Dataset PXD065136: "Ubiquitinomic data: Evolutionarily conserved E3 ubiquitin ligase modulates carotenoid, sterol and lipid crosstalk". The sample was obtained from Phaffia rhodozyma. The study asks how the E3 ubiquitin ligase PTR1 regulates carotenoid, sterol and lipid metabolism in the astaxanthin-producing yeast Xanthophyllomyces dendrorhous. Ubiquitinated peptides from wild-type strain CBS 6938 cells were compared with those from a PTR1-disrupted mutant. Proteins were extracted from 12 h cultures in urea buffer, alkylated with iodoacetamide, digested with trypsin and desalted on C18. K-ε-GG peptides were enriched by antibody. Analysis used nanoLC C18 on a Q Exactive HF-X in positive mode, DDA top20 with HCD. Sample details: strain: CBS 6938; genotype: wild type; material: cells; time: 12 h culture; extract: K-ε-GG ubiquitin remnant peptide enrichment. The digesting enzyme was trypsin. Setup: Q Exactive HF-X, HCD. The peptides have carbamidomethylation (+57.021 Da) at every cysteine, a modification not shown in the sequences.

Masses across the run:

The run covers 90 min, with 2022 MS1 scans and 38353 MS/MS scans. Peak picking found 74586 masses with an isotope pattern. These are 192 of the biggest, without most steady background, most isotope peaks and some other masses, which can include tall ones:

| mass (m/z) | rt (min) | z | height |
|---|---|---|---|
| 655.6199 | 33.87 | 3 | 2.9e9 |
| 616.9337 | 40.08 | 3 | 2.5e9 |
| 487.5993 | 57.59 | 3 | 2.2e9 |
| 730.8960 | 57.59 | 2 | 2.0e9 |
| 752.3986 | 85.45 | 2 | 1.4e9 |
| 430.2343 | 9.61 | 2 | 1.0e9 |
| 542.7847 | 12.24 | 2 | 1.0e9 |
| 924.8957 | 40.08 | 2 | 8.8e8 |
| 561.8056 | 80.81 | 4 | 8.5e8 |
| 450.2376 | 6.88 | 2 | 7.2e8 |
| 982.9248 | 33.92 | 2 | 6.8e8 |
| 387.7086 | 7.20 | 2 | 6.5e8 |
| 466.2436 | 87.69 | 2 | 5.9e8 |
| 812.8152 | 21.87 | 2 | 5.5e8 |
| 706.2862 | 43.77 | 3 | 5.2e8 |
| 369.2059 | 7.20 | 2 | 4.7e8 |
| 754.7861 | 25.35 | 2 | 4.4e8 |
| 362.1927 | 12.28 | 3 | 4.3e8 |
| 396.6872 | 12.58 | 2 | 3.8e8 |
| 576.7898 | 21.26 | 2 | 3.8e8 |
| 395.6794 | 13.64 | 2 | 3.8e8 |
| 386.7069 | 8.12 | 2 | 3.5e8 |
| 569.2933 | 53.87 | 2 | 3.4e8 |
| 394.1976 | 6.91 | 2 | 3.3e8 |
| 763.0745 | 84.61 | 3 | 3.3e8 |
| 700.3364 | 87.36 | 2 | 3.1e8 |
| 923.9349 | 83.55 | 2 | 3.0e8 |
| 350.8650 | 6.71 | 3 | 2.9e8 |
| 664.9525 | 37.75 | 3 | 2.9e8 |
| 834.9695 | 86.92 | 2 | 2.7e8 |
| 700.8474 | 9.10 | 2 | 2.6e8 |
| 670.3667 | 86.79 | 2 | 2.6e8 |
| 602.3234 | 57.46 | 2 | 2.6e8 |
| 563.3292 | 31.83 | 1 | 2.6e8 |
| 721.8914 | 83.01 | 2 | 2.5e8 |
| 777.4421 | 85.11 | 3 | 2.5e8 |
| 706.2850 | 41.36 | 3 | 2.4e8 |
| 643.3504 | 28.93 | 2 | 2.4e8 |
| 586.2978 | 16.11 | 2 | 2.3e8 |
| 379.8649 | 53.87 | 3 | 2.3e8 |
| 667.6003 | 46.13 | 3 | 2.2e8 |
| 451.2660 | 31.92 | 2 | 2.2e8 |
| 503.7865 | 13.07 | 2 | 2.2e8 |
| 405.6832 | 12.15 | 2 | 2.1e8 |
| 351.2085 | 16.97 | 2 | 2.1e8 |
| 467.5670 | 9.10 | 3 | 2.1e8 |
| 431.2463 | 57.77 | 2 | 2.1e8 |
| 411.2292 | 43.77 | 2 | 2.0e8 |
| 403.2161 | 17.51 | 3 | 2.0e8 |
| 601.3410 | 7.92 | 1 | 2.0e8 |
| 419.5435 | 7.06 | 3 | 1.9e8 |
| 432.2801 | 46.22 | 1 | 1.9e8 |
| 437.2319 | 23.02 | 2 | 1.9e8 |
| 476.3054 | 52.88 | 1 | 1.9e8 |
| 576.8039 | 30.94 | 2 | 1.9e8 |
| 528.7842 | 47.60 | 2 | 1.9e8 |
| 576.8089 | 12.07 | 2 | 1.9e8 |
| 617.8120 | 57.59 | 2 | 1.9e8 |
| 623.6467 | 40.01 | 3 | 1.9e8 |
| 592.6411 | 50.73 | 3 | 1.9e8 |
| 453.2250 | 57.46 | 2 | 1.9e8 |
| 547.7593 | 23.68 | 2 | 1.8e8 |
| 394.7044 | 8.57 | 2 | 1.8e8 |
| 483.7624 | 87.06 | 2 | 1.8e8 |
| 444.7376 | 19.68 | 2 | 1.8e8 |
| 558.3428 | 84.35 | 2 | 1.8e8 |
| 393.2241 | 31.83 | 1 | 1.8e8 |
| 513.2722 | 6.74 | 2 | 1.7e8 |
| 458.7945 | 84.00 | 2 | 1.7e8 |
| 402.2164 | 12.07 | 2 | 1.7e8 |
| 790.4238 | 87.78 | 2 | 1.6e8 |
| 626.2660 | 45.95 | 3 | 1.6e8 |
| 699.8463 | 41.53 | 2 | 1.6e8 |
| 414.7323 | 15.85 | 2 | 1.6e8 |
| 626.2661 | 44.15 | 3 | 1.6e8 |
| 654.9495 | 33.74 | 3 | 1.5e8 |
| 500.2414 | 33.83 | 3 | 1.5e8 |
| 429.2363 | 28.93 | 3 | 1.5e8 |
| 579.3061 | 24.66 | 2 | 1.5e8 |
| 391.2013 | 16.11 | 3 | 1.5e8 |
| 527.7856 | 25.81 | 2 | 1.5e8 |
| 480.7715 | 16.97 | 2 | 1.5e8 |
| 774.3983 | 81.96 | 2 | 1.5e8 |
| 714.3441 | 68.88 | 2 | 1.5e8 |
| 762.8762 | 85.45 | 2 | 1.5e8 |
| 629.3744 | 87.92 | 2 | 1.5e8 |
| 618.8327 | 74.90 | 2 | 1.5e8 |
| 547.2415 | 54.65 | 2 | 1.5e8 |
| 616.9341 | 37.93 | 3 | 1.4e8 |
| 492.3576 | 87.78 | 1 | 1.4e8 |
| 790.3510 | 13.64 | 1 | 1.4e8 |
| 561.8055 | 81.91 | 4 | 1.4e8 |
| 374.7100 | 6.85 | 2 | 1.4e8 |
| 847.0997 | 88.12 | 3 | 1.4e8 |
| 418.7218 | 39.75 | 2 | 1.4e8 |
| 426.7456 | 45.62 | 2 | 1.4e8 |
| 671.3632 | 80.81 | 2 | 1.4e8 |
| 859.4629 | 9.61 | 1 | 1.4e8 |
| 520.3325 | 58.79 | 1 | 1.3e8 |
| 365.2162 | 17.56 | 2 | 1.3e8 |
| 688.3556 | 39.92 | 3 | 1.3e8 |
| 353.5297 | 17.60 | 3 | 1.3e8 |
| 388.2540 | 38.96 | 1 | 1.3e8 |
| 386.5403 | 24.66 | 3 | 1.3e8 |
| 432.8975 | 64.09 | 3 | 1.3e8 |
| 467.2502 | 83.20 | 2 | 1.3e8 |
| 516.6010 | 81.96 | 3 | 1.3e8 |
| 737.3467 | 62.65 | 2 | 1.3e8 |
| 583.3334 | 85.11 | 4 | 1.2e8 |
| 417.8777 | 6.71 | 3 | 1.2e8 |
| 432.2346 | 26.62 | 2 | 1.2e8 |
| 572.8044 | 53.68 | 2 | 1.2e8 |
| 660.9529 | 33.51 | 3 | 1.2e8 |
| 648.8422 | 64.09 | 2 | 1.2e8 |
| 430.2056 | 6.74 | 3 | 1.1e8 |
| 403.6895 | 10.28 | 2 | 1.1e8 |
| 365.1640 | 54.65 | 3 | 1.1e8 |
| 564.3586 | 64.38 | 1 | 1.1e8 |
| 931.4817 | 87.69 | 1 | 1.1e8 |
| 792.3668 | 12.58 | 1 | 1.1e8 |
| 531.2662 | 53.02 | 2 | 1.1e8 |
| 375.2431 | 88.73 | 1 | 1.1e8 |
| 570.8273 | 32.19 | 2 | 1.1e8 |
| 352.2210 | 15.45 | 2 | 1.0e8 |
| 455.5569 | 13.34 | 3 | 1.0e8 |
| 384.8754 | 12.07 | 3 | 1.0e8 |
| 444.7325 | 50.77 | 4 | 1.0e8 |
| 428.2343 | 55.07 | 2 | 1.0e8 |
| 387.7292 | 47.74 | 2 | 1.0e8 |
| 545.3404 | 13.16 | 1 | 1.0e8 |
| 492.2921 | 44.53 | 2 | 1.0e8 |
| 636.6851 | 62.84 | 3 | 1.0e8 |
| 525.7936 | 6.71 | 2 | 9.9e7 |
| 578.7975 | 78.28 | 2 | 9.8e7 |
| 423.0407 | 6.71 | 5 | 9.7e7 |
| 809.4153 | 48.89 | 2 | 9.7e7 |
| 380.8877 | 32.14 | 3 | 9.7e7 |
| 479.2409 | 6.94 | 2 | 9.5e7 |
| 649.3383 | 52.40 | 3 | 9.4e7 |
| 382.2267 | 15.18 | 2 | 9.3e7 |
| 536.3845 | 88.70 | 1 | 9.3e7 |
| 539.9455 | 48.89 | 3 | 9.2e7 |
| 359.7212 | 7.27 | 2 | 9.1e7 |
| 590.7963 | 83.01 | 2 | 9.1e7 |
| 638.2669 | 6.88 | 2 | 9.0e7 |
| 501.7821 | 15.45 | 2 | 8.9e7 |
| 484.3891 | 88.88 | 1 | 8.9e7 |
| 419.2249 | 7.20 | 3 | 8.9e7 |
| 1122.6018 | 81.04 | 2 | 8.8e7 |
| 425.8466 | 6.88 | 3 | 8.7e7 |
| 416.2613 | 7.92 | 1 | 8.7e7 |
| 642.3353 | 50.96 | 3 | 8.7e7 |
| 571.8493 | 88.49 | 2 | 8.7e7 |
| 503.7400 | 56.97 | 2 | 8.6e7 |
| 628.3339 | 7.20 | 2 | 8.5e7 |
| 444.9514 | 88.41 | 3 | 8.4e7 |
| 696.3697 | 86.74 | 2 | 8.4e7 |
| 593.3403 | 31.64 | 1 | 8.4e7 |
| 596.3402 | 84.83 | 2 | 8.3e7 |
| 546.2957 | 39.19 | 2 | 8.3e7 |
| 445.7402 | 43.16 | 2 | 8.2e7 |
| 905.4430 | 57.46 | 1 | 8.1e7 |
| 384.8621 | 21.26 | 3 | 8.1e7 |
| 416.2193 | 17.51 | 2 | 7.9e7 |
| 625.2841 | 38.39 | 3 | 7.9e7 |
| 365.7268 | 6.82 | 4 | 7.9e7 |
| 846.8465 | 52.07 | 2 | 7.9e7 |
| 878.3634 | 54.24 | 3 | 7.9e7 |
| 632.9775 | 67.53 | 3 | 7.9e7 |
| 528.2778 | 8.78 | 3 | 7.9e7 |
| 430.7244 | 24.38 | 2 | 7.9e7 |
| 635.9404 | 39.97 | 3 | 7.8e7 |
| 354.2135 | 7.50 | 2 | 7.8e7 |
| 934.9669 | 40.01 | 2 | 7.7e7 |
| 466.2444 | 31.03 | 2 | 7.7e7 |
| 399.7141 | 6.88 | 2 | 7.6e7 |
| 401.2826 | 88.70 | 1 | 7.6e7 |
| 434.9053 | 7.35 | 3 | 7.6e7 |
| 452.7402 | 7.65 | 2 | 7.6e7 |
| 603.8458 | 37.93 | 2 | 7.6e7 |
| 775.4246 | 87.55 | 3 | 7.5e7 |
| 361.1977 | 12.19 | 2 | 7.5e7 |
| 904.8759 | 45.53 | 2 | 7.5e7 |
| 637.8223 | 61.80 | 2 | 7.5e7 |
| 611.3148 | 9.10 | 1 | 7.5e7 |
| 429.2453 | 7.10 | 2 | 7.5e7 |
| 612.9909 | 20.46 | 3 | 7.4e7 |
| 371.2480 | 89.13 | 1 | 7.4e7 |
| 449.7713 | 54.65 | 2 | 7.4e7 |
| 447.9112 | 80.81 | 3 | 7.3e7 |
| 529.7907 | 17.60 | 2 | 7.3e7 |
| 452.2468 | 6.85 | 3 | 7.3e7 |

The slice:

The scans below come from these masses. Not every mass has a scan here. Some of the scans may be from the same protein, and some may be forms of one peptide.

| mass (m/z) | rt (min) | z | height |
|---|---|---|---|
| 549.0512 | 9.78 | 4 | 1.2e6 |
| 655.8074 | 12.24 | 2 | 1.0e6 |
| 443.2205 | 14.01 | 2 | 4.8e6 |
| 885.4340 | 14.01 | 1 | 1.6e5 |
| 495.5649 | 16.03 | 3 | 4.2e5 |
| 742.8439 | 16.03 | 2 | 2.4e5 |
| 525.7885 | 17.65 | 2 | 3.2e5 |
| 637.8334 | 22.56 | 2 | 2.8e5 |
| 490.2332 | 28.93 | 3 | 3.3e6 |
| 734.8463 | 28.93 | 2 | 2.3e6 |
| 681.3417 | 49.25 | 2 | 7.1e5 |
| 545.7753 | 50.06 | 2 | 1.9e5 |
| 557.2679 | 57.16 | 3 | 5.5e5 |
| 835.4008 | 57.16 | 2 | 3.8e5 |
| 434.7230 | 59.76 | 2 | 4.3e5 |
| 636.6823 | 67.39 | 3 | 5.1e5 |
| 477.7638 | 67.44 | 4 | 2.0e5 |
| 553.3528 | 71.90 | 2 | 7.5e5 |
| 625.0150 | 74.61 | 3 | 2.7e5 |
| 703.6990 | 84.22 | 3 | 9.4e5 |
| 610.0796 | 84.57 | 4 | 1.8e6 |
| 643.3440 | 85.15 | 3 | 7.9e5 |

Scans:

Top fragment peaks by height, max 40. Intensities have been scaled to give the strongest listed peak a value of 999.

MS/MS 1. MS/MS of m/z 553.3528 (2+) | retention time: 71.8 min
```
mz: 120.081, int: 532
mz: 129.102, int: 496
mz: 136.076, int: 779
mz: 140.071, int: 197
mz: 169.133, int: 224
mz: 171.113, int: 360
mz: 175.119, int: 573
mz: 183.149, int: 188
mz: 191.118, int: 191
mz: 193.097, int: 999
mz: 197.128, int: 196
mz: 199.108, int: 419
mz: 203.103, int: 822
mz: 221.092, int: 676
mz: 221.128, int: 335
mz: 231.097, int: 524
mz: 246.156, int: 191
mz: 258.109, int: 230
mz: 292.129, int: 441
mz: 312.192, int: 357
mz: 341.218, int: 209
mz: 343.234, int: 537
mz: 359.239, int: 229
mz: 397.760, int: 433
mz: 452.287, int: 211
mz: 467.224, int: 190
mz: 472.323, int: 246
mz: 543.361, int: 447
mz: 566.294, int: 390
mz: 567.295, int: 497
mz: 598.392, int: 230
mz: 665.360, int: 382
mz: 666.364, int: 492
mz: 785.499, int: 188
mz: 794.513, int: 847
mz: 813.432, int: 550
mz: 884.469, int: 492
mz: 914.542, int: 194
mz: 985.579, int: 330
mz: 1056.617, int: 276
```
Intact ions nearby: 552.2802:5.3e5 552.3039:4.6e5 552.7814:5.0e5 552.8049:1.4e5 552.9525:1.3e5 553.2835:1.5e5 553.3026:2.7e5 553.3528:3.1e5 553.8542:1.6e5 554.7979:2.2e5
Identified fragments: nothing assigned
Candidates, best first: unknown

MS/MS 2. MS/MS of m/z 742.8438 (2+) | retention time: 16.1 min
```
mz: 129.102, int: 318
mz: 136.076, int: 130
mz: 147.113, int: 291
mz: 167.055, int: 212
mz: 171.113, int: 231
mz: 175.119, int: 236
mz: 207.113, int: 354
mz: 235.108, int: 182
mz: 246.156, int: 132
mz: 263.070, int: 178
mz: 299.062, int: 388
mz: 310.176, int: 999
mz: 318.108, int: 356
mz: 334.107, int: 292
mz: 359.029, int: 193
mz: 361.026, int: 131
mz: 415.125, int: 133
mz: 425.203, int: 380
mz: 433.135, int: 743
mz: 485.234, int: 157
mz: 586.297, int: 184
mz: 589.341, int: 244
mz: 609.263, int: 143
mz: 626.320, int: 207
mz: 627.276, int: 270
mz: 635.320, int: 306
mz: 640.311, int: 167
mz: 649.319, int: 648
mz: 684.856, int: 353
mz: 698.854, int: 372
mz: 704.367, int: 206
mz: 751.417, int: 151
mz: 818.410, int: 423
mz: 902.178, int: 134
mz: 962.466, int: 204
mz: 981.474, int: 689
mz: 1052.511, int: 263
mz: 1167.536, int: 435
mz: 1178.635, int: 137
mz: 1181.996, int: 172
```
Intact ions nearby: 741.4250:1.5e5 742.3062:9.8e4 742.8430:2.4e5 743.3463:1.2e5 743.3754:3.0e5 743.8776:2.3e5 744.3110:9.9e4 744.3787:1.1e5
Identified fragments: 175.119 y1+ +R, 246.156 y2+ +A, 589.341 y4+ +TK(+114.04), 704.367 y5+ +D, 818.410 y6+ +N, 981.474 y7+ +Y, 1052.511 y8+ +A, 1167.536 y9+ +D, 171.113 b2+ +VA, 334.107 int. AM(+15.99)D, 136.076 immonium Y
Candidates, best first:
1. VAM(+15.99)DAYNDTK(+114.04)AR (99%)

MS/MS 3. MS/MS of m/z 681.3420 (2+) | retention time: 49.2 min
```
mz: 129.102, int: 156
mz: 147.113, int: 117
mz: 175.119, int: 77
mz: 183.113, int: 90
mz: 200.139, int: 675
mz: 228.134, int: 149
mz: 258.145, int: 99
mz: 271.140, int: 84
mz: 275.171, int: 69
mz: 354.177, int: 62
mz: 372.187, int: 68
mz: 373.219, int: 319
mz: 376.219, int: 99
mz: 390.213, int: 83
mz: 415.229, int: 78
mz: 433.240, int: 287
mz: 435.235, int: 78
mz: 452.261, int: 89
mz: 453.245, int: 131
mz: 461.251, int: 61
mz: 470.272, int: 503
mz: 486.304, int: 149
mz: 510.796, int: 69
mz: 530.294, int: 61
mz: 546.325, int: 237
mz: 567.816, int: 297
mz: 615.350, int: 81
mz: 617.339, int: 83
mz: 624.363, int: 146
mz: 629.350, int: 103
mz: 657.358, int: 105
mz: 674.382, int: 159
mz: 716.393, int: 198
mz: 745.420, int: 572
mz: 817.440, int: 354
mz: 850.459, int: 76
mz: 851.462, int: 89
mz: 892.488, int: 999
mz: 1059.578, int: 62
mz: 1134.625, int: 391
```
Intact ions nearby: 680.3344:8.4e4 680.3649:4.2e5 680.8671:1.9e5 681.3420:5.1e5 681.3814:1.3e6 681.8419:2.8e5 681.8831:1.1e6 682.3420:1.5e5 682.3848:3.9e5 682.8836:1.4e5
Identified fragments: 175.119 y1+ +R, 373.219 y3+ +PT, 486.304 y4+ +L, 615.350 y5+ +E, 716.393 y6+ +T, 817.440 y7+ +T, 1059.578 y8+ +K(+114.04), 530.294 y8++
Candidates, best first:
1. (+42.01)-MEK(+114.04)TTELPTR (99%)

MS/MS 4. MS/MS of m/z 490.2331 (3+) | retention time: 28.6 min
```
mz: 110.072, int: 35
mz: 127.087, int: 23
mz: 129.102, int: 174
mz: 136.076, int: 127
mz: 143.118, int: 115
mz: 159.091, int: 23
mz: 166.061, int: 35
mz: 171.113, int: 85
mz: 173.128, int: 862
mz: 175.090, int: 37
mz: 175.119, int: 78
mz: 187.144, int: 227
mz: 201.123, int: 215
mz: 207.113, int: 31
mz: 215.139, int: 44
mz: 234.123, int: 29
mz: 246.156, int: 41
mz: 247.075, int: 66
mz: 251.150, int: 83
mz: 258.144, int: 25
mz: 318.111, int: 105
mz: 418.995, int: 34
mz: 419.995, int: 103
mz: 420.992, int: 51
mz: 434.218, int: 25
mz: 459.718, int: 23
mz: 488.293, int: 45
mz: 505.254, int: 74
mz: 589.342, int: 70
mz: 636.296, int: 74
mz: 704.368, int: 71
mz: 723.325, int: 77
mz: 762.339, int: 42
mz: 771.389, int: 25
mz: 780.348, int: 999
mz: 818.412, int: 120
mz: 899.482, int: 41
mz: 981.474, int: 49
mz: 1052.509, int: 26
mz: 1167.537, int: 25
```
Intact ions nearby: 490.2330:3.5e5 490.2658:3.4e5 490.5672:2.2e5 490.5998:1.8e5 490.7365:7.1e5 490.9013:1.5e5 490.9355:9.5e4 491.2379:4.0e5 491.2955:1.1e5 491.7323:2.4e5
Relative to scan 2, the neutral mass is about 16.00 Da lighter. The peaks in common include that scan's y1+, y2+, y4+, y5+, y6+, y7+, y8+ and y9+.
Identified fragments: 175.119 y1+ +R, 246.156 y2+ +A, 488.293 y3+ +K(+114.04), 589.342 y4+ +T, 704.368 y5+ +D, 818.412 y6+ +N, 981.474 y7+ +Y, 1052.509 y8+ +A, 1167.537 y9+ +D, 171.113 b2+ +VA, 143.118 a2+, 136.076 immonium Y
Candidates, best first:
1. VAMDAYNDTK(+114.04)AR (99%)

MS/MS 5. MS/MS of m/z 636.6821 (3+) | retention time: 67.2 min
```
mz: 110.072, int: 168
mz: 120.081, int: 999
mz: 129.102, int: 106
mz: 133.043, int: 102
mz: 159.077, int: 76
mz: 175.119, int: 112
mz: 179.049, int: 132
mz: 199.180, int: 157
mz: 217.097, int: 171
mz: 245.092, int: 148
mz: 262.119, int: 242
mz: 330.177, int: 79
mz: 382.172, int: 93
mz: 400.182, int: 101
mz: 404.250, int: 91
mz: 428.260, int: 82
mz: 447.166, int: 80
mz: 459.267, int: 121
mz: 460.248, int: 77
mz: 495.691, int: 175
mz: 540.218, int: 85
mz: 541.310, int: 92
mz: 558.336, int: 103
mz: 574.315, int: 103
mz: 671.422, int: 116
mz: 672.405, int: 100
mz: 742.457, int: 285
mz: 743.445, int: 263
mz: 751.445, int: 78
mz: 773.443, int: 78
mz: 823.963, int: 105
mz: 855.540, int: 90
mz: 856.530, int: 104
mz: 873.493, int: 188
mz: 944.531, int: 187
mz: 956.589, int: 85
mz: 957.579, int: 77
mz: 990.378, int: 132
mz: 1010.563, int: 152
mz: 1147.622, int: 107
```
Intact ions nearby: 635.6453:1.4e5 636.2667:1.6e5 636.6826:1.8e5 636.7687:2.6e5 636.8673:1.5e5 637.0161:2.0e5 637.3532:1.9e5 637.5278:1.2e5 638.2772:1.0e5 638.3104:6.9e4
Identified fragments: 404.250 y4+, 541.310 y5+ +H, 751.445 y7+ +PI, 1010.563 y10+ +TAS, 1147.622 y11+ +H, 574.315 y11++, 773.443 y15++, 823.963 y16++ +T, 262.119 b2+ +FN, 129.102 y1-H2O+, 245.092 b2-NH3+, 110.072 immonium H, 120.081 immonium F
Candidates, best first:
1. FNTSVVIHTASPIHGLSK (90%)
Probably mixed in: TGGTTIALVGQVR (2+), giving 159.077 b2+, 175.119 y1+, 459.267 y4+, 558.336 y5+, 671.422 y6+, 742.457 y7+, 855.540 y8+, 956.589 y9+

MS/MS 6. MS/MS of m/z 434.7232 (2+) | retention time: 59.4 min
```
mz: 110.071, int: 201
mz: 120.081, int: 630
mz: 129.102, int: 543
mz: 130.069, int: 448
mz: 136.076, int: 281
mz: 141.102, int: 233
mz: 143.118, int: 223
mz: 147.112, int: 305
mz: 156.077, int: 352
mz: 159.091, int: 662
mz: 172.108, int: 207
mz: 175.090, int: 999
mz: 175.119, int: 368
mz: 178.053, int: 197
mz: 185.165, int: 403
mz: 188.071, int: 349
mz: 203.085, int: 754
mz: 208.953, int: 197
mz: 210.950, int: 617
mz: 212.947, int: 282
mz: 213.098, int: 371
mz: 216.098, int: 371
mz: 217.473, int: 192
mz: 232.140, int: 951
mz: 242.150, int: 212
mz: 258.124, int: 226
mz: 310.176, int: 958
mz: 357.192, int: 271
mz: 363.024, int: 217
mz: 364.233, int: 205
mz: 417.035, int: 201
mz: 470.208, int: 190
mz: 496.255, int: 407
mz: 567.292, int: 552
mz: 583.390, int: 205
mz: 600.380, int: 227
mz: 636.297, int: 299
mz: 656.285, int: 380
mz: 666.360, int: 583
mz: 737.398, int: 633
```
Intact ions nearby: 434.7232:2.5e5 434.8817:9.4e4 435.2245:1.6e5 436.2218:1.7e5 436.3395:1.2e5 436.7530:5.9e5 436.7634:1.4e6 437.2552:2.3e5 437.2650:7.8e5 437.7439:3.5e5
Identified fragments: 147.112 y1+ +K, 310.176 y2+ +Y, 496.255 y3+ +W, 567.292 y4+ +A, 666.360 y5+ +V, 737.398 y6+ +A, 203.085 b2+ +MA, 129.102 y1-H2O+, 175.090 a2+, 242.150 int. AVA, 357.192 int. VAW, 136.076 immonium Y, 159.091 immonium W
Candidates, best first:
1. MAVAWYK (99%)

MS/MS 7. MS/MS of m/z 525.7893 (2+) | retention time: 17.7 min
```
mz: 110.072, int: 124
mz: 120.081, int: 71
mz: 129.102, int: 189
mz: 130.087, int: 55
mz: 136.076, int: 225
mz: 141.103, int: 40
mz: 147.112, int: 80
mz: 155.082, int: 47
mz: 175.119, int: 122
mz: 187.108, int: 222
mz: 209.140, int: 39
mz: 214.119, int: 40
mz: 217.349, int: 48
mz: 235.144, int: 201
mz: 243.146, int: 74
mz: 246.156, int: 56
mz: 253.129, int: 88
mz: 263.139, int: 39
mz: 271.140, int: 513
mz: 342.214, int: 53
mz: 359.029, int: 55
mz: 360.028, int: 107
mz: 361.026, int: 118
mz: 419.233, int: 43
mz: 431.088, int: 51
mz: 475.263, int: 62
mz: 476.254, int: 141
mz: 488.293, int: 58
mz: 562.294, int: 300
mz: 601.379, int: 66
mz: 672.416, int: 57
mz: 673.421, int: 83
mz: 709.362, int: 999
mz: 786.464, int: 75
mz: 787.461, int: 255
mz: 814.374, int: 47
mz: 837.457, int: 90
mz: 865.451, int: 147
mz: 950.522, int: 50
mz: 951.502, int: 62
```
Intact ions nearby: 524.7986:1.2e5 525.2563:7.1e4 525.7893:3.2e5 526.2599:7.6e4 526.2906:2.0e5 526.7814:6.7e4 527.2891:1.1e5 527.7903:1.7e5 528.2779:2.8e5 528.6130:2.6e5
Identified fragments: 175.119 y1+ +R, 246.156 y2+ +A, 475.263 y4+ +TQ, 562.294 y5+ +S, 709.362 y6+ +F, 951.502 y7+ +K(+114.04), 476.254 y7++, 342.214 b2+ +VK(+114.04), 120.081 immonium F
Candidates, best first:
1. VK(+114.04)FSTQAR (95%)

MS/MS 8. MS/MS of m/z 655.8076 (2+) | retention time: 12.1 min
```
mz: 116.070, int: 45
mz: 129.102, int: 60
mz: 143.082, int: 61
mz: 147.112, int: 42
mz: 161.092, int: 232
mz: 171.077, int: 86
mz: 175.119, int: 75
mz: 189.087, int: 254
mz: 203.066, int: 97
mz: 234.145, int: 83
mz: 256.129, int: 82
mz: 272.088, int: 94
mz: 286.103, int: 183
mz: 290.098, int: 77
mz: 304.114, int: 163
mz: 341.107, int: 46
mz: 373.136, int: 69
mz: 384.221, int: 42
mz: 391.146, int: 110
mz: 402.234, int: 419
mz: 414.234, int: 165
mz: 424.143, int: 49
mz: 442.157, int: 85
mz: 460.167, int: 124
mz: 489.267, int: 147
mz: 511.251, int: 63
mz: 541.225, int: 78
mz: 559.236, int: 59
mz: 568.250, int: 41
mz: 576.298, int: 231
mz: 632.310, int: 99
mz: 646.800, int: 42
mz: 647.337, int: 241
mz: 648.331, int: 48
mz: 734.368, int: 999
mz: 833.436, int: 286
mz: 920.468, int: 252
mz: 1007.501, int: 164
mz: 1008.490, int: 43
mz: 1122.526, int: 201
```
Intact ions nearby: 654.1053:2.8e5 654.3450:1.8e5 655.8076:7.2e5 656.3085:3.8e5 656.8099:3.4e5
Identified fragments: 147.112 y1+ +K, 234.145 y2+ +S, 402.234 y4+ +PA, 489.267 y5+ +S, 576.298 y6+ +S, 647.337 y7+ +A, 734.368 y8+ +S, 833.436 y9+ +V, 920.468 y10+ +S, 1007.501 y11+ +S, 1122.526 y12+ +D, 189.087 b2+ +TS, 304.114 b3+ +D, 391.146 b4+ +S, 129.102 y1-H2O+, 384.221 y4-H2O+, 171.077 b2-H2O+, 286.103 b3-H2O+, 373.136 b4-H2O+, 460.167 b5-H2O+, 559.236 b6-H2O+, 161.092 a2+, 646.800 precursor-H2O++, 203.066 int. SD, 256.129 int. SPA, 272.088 int. SDS-H2O, 290.098 int. SDS
Candidates, best first:
1. TSDSSVSASSPASK (99%)

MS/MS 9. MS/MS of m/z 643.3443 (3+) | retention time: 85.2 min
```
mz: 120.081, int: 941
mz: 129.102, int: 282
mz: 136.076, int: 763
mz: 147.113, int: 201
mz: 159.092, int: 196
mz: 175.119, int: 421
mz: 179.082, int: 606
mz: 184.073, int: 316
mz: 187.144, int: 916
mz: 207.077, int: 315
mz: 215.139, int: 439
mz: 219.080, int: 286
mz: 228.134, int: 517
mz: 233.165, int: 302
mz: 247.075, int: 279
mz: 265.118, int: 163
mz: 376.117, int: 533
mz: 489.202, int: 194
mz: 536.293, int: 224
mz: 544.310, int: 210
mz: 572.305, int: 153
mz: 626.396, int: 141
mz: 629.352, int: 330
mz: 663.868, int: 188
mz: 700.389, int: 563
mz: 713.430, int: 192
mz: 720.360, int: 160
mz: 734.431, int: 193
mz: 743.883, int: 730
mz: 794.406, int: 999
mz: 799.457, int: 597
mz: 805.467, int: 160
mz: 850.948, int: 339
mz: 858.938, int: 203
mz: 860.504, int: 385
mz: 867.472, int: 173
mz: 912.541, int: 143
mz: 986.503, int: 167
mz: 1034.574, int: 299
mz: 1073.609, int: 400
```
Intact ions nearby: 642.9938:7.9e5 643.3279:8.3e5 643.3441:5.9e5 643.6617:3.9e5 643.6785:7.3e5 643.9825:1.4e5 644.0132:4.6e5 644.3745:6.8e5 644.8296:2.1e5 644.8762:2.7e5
Identified fragments: 175.119 y1+ +R, 986.503 y10+, 663.868 y13++ +ALR, 743.883 y14++ +C, 794.406 y15++ +T, 850.948 y16++ +L, 228.134 b3+ +GGL, 120.081 immonium F
Candidates, best first:
1. GGLLTCALRPAGIFGPGDR (90%)
Probably mixed in: DMEIVAGFLHR (2+), giving 247.075 b2+, 376.117 b3+, 489.202 b4+, 629.352 y5+, 700.389 y6+, 799.457 y7+, 912.541 y8+

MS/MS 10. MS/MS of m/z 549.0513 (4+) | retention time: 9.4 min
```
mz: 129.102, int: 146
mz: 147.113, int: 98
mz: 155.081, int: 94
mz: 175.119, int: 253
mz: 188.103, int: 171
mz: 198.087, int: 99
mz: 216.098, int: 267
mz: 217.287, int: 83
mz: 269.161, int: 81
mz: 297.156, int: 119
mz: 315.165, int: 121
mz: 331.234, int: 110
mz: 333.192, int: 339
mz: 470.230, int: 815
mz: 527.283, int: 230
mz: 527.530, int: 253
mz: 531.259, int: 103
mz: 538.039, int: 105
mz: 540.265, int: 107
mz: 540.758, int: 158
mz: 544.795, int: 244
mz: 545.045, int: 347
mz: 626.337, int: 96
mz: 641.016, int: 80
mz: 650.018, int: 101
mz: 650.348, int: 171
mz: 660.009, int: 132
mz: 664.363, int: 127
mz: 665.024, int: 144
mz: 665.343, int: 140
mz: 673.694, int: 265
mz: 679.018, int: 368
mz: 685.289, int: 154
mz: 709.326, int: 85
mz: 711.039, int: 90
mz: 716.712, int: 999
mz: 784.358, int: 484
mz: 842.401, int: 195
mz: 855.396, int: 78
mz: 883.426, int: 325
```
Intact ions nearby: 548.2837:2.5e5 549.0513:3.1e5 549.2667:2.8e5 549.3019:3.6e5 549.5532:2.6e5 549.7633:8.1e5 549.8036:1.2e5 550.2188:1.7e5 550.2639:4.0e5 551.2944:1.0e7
Identified fragments: nothing assigned
Candidates, best first: no reliable match

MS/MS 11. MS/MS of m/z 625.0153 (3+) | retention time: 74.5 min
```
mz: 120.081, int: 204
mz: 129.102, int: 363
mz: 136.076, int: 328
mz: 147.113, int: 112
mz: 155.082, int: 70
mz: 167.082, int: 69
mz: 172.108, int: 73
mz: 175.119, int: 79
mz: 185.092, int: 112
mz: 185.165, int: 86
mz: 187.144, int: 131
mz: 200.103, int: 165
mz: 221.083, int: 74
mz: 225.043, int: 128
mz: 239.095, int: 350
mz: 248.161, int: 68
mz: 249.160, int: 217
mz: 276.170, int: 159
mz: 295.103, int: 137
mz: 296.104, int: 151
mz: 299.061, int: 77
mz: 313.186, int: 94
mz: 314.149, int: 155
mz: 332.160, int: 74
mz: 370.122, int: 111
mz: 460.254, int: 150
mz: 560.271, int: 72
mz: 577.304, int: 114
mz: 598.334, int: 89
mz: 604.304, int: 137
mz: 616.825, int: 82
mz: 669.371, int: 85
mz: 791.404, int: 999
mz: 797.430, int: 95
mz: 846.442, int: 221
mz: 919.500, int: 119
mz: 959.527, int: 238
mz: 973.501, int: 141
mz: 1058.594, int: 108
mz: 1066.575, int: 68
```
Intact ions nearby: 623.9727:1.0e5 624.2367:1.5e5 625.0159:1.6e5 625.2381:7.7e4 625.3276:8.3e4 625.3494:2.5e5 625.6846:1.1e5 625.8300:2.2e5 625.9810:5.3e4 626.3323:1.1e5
Identified fragments: 147.113 y1+ +K, 248.161 y2+ +T, 604.304 y5+ +NNQ, 846.442 y6+ +K(+114.04), 959.527 y7+ +I, 1058.594 y8+ +V, 200.103 b2+ +QA, 313.186 b3+ +L, 129.102 y1-H2O+, 598.334 b6-H2O+, 669.371 b7-H2O+, 797.430 b8-H2O+, 172.108 a2+, 120.081 immonium F
Candidates, best first:
1. QALVGFAQVIK(+114.04)NNQTK (99%)

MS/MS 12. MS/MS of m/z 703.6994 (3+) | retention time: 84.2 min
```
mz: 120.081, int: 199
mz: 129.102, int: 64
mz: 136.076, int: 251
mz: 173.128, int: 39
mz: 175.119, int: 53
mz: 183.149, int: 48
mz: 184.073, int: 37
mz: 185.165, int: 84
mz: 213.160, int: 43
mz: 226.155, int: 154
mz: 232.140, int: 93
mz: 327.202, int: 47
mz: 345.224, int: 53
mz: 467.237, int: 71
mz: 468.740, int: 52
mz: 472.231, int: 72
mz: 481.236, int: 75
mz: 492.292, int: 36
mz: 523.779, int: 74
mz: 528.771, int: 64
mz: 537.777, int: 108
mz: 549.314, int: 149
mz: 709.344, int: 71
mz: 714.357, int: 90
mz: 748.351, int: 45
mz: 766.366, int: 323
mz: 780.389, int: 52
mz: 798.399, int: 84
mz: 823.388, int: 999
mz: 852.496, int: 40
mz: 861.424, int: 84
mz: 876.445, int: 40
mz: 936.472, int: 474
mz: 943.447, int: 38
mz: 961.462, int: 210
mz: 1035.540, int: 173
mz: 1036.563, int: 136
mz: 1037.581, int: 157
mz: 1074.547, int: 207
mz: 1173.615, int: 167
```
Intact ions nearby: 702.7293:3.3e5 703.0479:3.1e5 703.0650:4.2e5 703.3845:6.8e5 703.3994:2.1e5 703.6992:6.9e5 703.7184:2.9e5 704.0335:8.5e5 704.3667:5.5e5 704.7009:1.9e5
Identified fragments: 175.119 y1+ +R, 232.140 y2+ +G, 345.224 y3+ +L, 492.292 y4+ +F, 549.314 y5+ +G, 709.344 y6+ +C, 766.366 y7+ +G, 823.388 y8+ +G, 936.472 y9+ +I, 468.740 y9++, 1035.540 y10+ +V, 327.202 b3+ +TPK, 798.399 b8+, 961.462 b9+ +Y, 481.236 b9++, 1074.547 b10+ +L, 537.777 b10++, 1173.615 b11+ +V, 780.389 b8-H2O+, 943.447 b9-H2O+, 472.231 b9-H2O++, 528.771 b10-H2O++, 185.165 int. LV-CO, 213.160 int. LV, 226.155 int. PK, 120.081 immonium F, 136.076 immonium Y
Candidates, best first:
1. TPKPGTESYLVIGGCGFLGR (99%)

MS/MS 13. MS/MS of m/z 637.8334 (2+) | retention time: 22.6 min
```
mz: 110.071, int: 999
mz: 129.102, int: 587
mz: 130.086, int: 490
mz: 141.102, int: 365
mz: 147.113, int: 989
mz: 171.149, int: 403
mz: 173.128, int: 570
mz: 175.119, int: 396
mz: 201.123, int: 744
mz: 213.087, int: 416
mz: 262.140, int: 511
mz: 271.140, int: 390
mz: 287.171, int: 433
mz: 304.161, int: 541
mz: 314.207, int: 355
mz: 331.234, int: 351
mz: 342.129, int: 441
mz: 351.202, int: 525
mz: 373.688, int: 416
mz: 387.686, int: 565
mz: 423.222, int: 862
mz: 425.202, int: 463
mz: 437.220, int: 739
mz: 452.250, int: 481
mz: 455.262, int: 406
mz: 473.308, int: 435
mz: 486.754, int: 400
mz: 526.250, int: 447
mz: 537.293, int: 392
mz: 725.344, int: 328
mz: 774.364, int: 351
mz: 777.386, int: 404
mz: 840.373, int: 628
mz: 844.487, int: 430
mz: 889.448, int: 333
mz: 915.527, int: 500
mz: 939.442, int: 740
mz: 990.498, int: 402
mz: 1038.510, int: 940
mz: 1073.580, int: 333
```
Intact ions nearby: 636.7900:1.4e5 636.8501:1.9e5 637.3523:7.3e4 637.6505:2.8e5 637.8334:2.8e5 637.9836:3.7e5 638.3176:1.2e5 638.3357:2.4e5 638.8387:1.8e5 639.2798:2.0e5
Identified fragments: 147.113 y1+ +K, 331.234 y3+ +AI, 473.308 y5+ +AA, 844.487 y7+ +EK(+114.04), 915.527 y8+ +A, 129.102 y1-H2O+, 130.086 y1-NH3+, 314.207 y3-NH3+, 213.087 b2-H2O+, 342.129 b3-H2O+
Candidates, best first:
1. ETEAEK(+114.04)AAAIK (99%)

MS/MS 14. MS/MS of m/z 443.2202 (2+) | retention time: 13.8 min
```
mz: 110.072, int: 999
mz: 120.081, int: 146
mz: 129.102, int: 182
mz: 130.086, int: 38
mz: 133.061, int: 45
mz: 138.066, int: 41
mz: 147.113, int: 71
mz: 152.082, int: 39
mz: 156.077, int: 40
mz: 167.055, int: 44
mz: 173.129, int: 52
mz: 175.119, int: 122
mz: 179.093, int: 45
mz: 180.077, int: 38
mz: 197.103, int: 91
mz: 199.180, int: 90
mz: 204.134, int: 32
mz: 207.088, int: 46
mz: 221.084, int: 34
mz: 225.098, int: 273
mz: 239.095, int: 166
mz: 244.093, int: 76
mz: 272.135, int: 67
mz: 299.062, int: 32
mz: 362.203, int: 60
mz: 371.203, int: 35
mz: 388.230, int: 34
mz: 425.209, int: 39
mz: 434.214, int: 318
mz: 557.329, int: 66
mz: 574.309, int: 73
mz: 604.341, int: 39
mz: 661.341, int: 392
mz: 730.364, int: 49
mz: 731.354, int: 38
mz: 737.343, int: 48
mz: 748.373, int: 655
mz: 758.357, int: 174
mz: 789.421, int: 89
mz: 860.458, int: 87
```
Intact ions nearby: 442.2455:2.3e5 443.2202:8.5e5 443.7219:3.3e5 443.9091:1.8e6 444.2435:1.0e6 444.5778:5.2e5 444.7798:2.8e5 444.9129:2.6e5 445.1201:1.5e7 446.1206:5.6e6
Identified fragments: 175.119 y1+ +R, 388.230 y3+ +VN, 574.309 y4+ +W, 661.341 y5+ +S, 748.373 y6+ +S, 225.098 b2+ +HS, 272.135 y2-NH3+, 371.203 y3-NH3+, 730.364 y6-H2O+, 207.088 b2-H2O+, 197.103 a2+, 434.214 precursor-H2O++, 110.072 immonium H
Candidates, best first:
1. HSSWVNR (99%)

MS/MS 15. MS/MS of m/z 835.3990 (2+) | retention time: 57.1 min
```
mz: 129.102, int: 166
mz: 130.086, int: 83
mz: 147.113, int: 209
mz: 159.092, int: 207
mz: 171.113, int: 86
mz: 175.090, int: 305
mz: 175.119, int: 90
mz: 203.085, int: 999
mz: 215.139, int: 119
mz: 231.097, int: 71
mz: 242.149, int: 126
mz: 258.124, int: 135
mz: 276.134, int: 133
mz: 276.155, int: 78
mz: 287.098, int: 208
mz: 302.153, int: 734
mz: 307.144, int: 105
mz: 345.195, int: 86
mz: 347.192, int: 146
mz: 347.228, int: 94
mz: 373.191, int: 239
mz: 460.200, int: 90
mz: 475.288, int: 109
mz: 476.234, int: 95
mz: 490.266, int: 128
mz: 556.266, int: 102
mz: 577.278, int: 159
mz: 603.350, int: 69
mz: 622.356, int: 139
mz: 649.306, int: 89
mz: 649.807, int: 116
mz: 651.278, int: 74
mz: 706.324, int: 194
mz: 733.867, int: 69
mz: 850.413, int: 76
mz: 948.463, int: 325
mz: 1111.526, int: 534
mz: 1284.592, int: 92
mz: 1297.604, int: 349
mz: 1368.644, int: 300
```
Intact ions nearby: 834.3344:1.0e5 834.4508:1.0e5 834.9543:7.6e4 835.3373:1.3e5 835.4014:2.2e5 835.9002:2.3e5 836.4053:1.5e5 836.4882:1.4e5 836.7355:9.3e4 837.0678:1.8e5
Against scan 6, the neutral mass is about 801.35 Da heavier. Shared peaks include that scan's b2+ and y1+. Shifted by that mass: scan 6's y2+ to 1111.526 (y8+ here), y3+ to 1297.604 (y9+ here), y4+ to 1368.644 (y10+ here).
Identified fragments: 147.113 y1+ +K, 276.155 y2+ +E, 347.192 y3+ +A, 476.234 y4+ +E, 577.278 y5+ +T, 706.324 y6+ +E, 948.463 y7+ +K(+114.04), 1111.526 y8+ +Y, 556.266 y8++, 1297.604 y9+ +W, 649.306 y9++, 1368.644 y10+ +A, 203.085 b2+ +MA, 302.153 b3+ +V, 373.191 b4+ +A, 129.102 y1-H2O+, 130.086 y1-NH3+, 175.090 a2+, 345.195 a4+, 171.113 int. AV, 231.097 int. ET, 242.149 int. AVA, 258.124 int. AW, 159.092 immonium W, 649.807 y9++ 13C
Candidates, best first:
1. MAVAWYK(+114.04)ETEAEK (99%)

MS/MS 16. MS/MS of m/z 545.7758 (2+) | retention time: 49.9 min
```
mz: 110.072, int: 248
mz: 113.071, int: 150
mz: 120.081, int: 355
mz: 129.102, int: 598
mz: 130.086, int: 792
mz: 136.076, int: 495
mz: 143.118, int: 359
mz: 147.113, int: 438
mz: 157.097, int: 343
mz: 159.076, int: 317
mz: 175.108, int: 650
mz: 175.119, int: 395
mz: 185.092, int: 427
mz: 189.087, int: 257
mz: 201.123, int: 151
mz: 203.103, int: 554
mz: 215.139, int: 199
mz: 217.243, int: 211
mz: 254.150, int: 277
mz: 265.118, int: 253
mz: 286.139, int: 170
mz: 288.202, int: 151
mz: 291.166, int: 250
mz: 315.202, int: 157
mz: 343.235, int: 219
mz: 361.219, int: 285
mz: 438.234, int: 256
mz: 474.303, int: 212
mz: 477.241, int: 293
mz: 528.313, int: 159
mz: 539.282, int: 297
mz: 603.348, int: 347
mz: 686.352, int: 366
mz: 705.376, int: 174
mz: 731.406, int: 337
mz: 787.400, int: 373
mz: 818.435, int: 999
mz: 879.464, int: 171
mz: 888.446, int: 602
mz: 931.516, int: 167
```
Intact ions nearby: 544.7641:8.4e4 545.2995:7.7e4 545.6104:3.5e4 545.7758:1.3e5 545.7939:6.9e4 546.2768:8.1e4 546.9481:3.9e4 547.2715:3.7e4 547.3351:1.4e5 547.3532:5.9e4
Identified fragments: 147.113 y1+ +K, 291.166 y3+ +SG, 438.234 y4+ +F, 539.282 y5+ +T, 686.352 y6+ +F, 787.400 y7+ +T, 888.446 y8+ +T, 203.103 b2+ +TT, 129.102 y1-H2O+, 130.086 y1-NH3+, 185.092 b2-H2O+, 286.139 b3-H2O+, 175.108 a2+, 120.081 immonium F
Candidates, best first:
1. TTTTFTFSGK (99%)

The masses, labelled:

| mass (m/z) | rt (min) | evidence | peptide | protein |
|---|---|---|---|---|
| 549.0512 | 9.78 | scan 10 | unassigned | - |
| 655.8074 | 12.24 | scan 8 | TSDSSVSASSPASK | RNA polymerase I 49 kDa subunit (A0A0F7SYP1) |
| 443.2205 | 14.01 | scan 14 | HSSWVNR | RNA polymerase I 49 kDa subunit (A0A0F7SYP1) |
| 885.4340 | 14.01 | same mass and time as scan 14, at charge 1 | HSSWVNR | RNA polymerase I 49 kDa subunit (A0A0F7SYP1) |
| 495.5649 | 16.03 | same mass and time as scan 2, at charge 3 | VAM(+15.99)DAYNDTK(+114.04)AR | C-3 dehydrogenase (A0A0F7SF06) |
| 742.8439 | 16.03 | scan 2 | VAM(+15.99)DAYNDTK(+114.04)AR | C-3 dehydrogenase (A0A0F7SF06) |
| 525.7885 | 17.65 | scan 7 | VK(+114.04)FSTQAR | C-3 dehydrogenase (A0A0F7SF06) |
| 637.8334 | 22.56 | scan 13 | ETEAEK(+114.04)AAAIK | C-3 dehydrogenase (A0A0F7SF06) |
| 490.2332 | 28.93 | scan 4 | VAMDAYNDTK(+114.04)AR | C-3 dehydrogenase (A0A0F7SF06) |
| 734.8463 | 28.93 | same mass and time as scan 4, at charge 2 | VAMDAYNDTK(+114.04)AR | C-3 dehydrogenase (A0A0F7SF06) |
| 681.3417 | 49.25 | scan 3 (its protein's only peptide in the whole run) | (+42.01)-MEK(+114.04)TTELPTR | Peptidase S33 tripeptidyl aminopeptidase-like, C-terminal (A0A0F7SR38) (rests on one peptide) |
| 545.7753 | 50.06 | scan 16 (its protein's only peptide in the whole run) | TTTTFTFSGK | Dopey and related predicted leucine zipper transcription factors (A0A0F7SS94) (rests on one peptide) |
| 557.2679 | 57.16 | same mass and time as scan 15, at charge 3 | MAVAWYK(+114.04)ETEAEK | C-3 dehydrogenase (A0A0F7SF06) |
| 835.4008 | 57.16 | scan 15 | MAVAWYK(+114.04)ETEAEK | C-3 dehydrogenase (A0A0F7SF06) |
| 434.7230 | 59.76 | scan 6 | MAVAWYK | C-3 dehydrogenase (A0A0F7SF06) |
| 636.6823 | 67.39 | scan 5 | FNTSVVIHTASPIHGLSK | C-3 dehydrogenase (A0A0F7SF06) |
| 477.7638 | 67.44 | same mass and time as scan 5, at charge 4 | FNTSVVIHTASPIHGLSK | C-3 dehydrogenase (A0A0F7SF06) |
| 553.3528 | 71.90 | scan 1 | unassigned | - |
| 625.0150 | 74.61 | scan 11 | QALVGFAQVIK(+114.04)NNQTK | C-3 dehydrogenase (A0A0F7SF06) |
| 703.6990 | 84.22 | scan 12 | TPKPGTESYLVIGGCGFLGR | C-3 dehydrogenase (A0A0F7SF06) |
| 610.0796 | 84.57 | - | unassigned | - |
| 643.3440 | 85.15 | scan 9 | GGLLTCALRPAGIFGPGDR | C-3 dehydrogenase (A0A0F7SF06) |

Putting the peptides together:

- Scans 2, 4, 5, 6, 7, 9, 11, 12, 13 and 15: 9 peptides of C-3 dehydrogenase (A0A0F7SF06, Phaffia rhodozyma). These scans cover residues 2-21, 69-86, 140-151, 163-197, 385-392 and 417-434 of its 435 residues.
- Scans 8 and 14: 2 peptides of RNA polymerase I 49 kDa subunit (A0A0F7SYP1, Phaffia rhodozyma). These scans cover residues 20-33 and 277-283 of its 449 residues.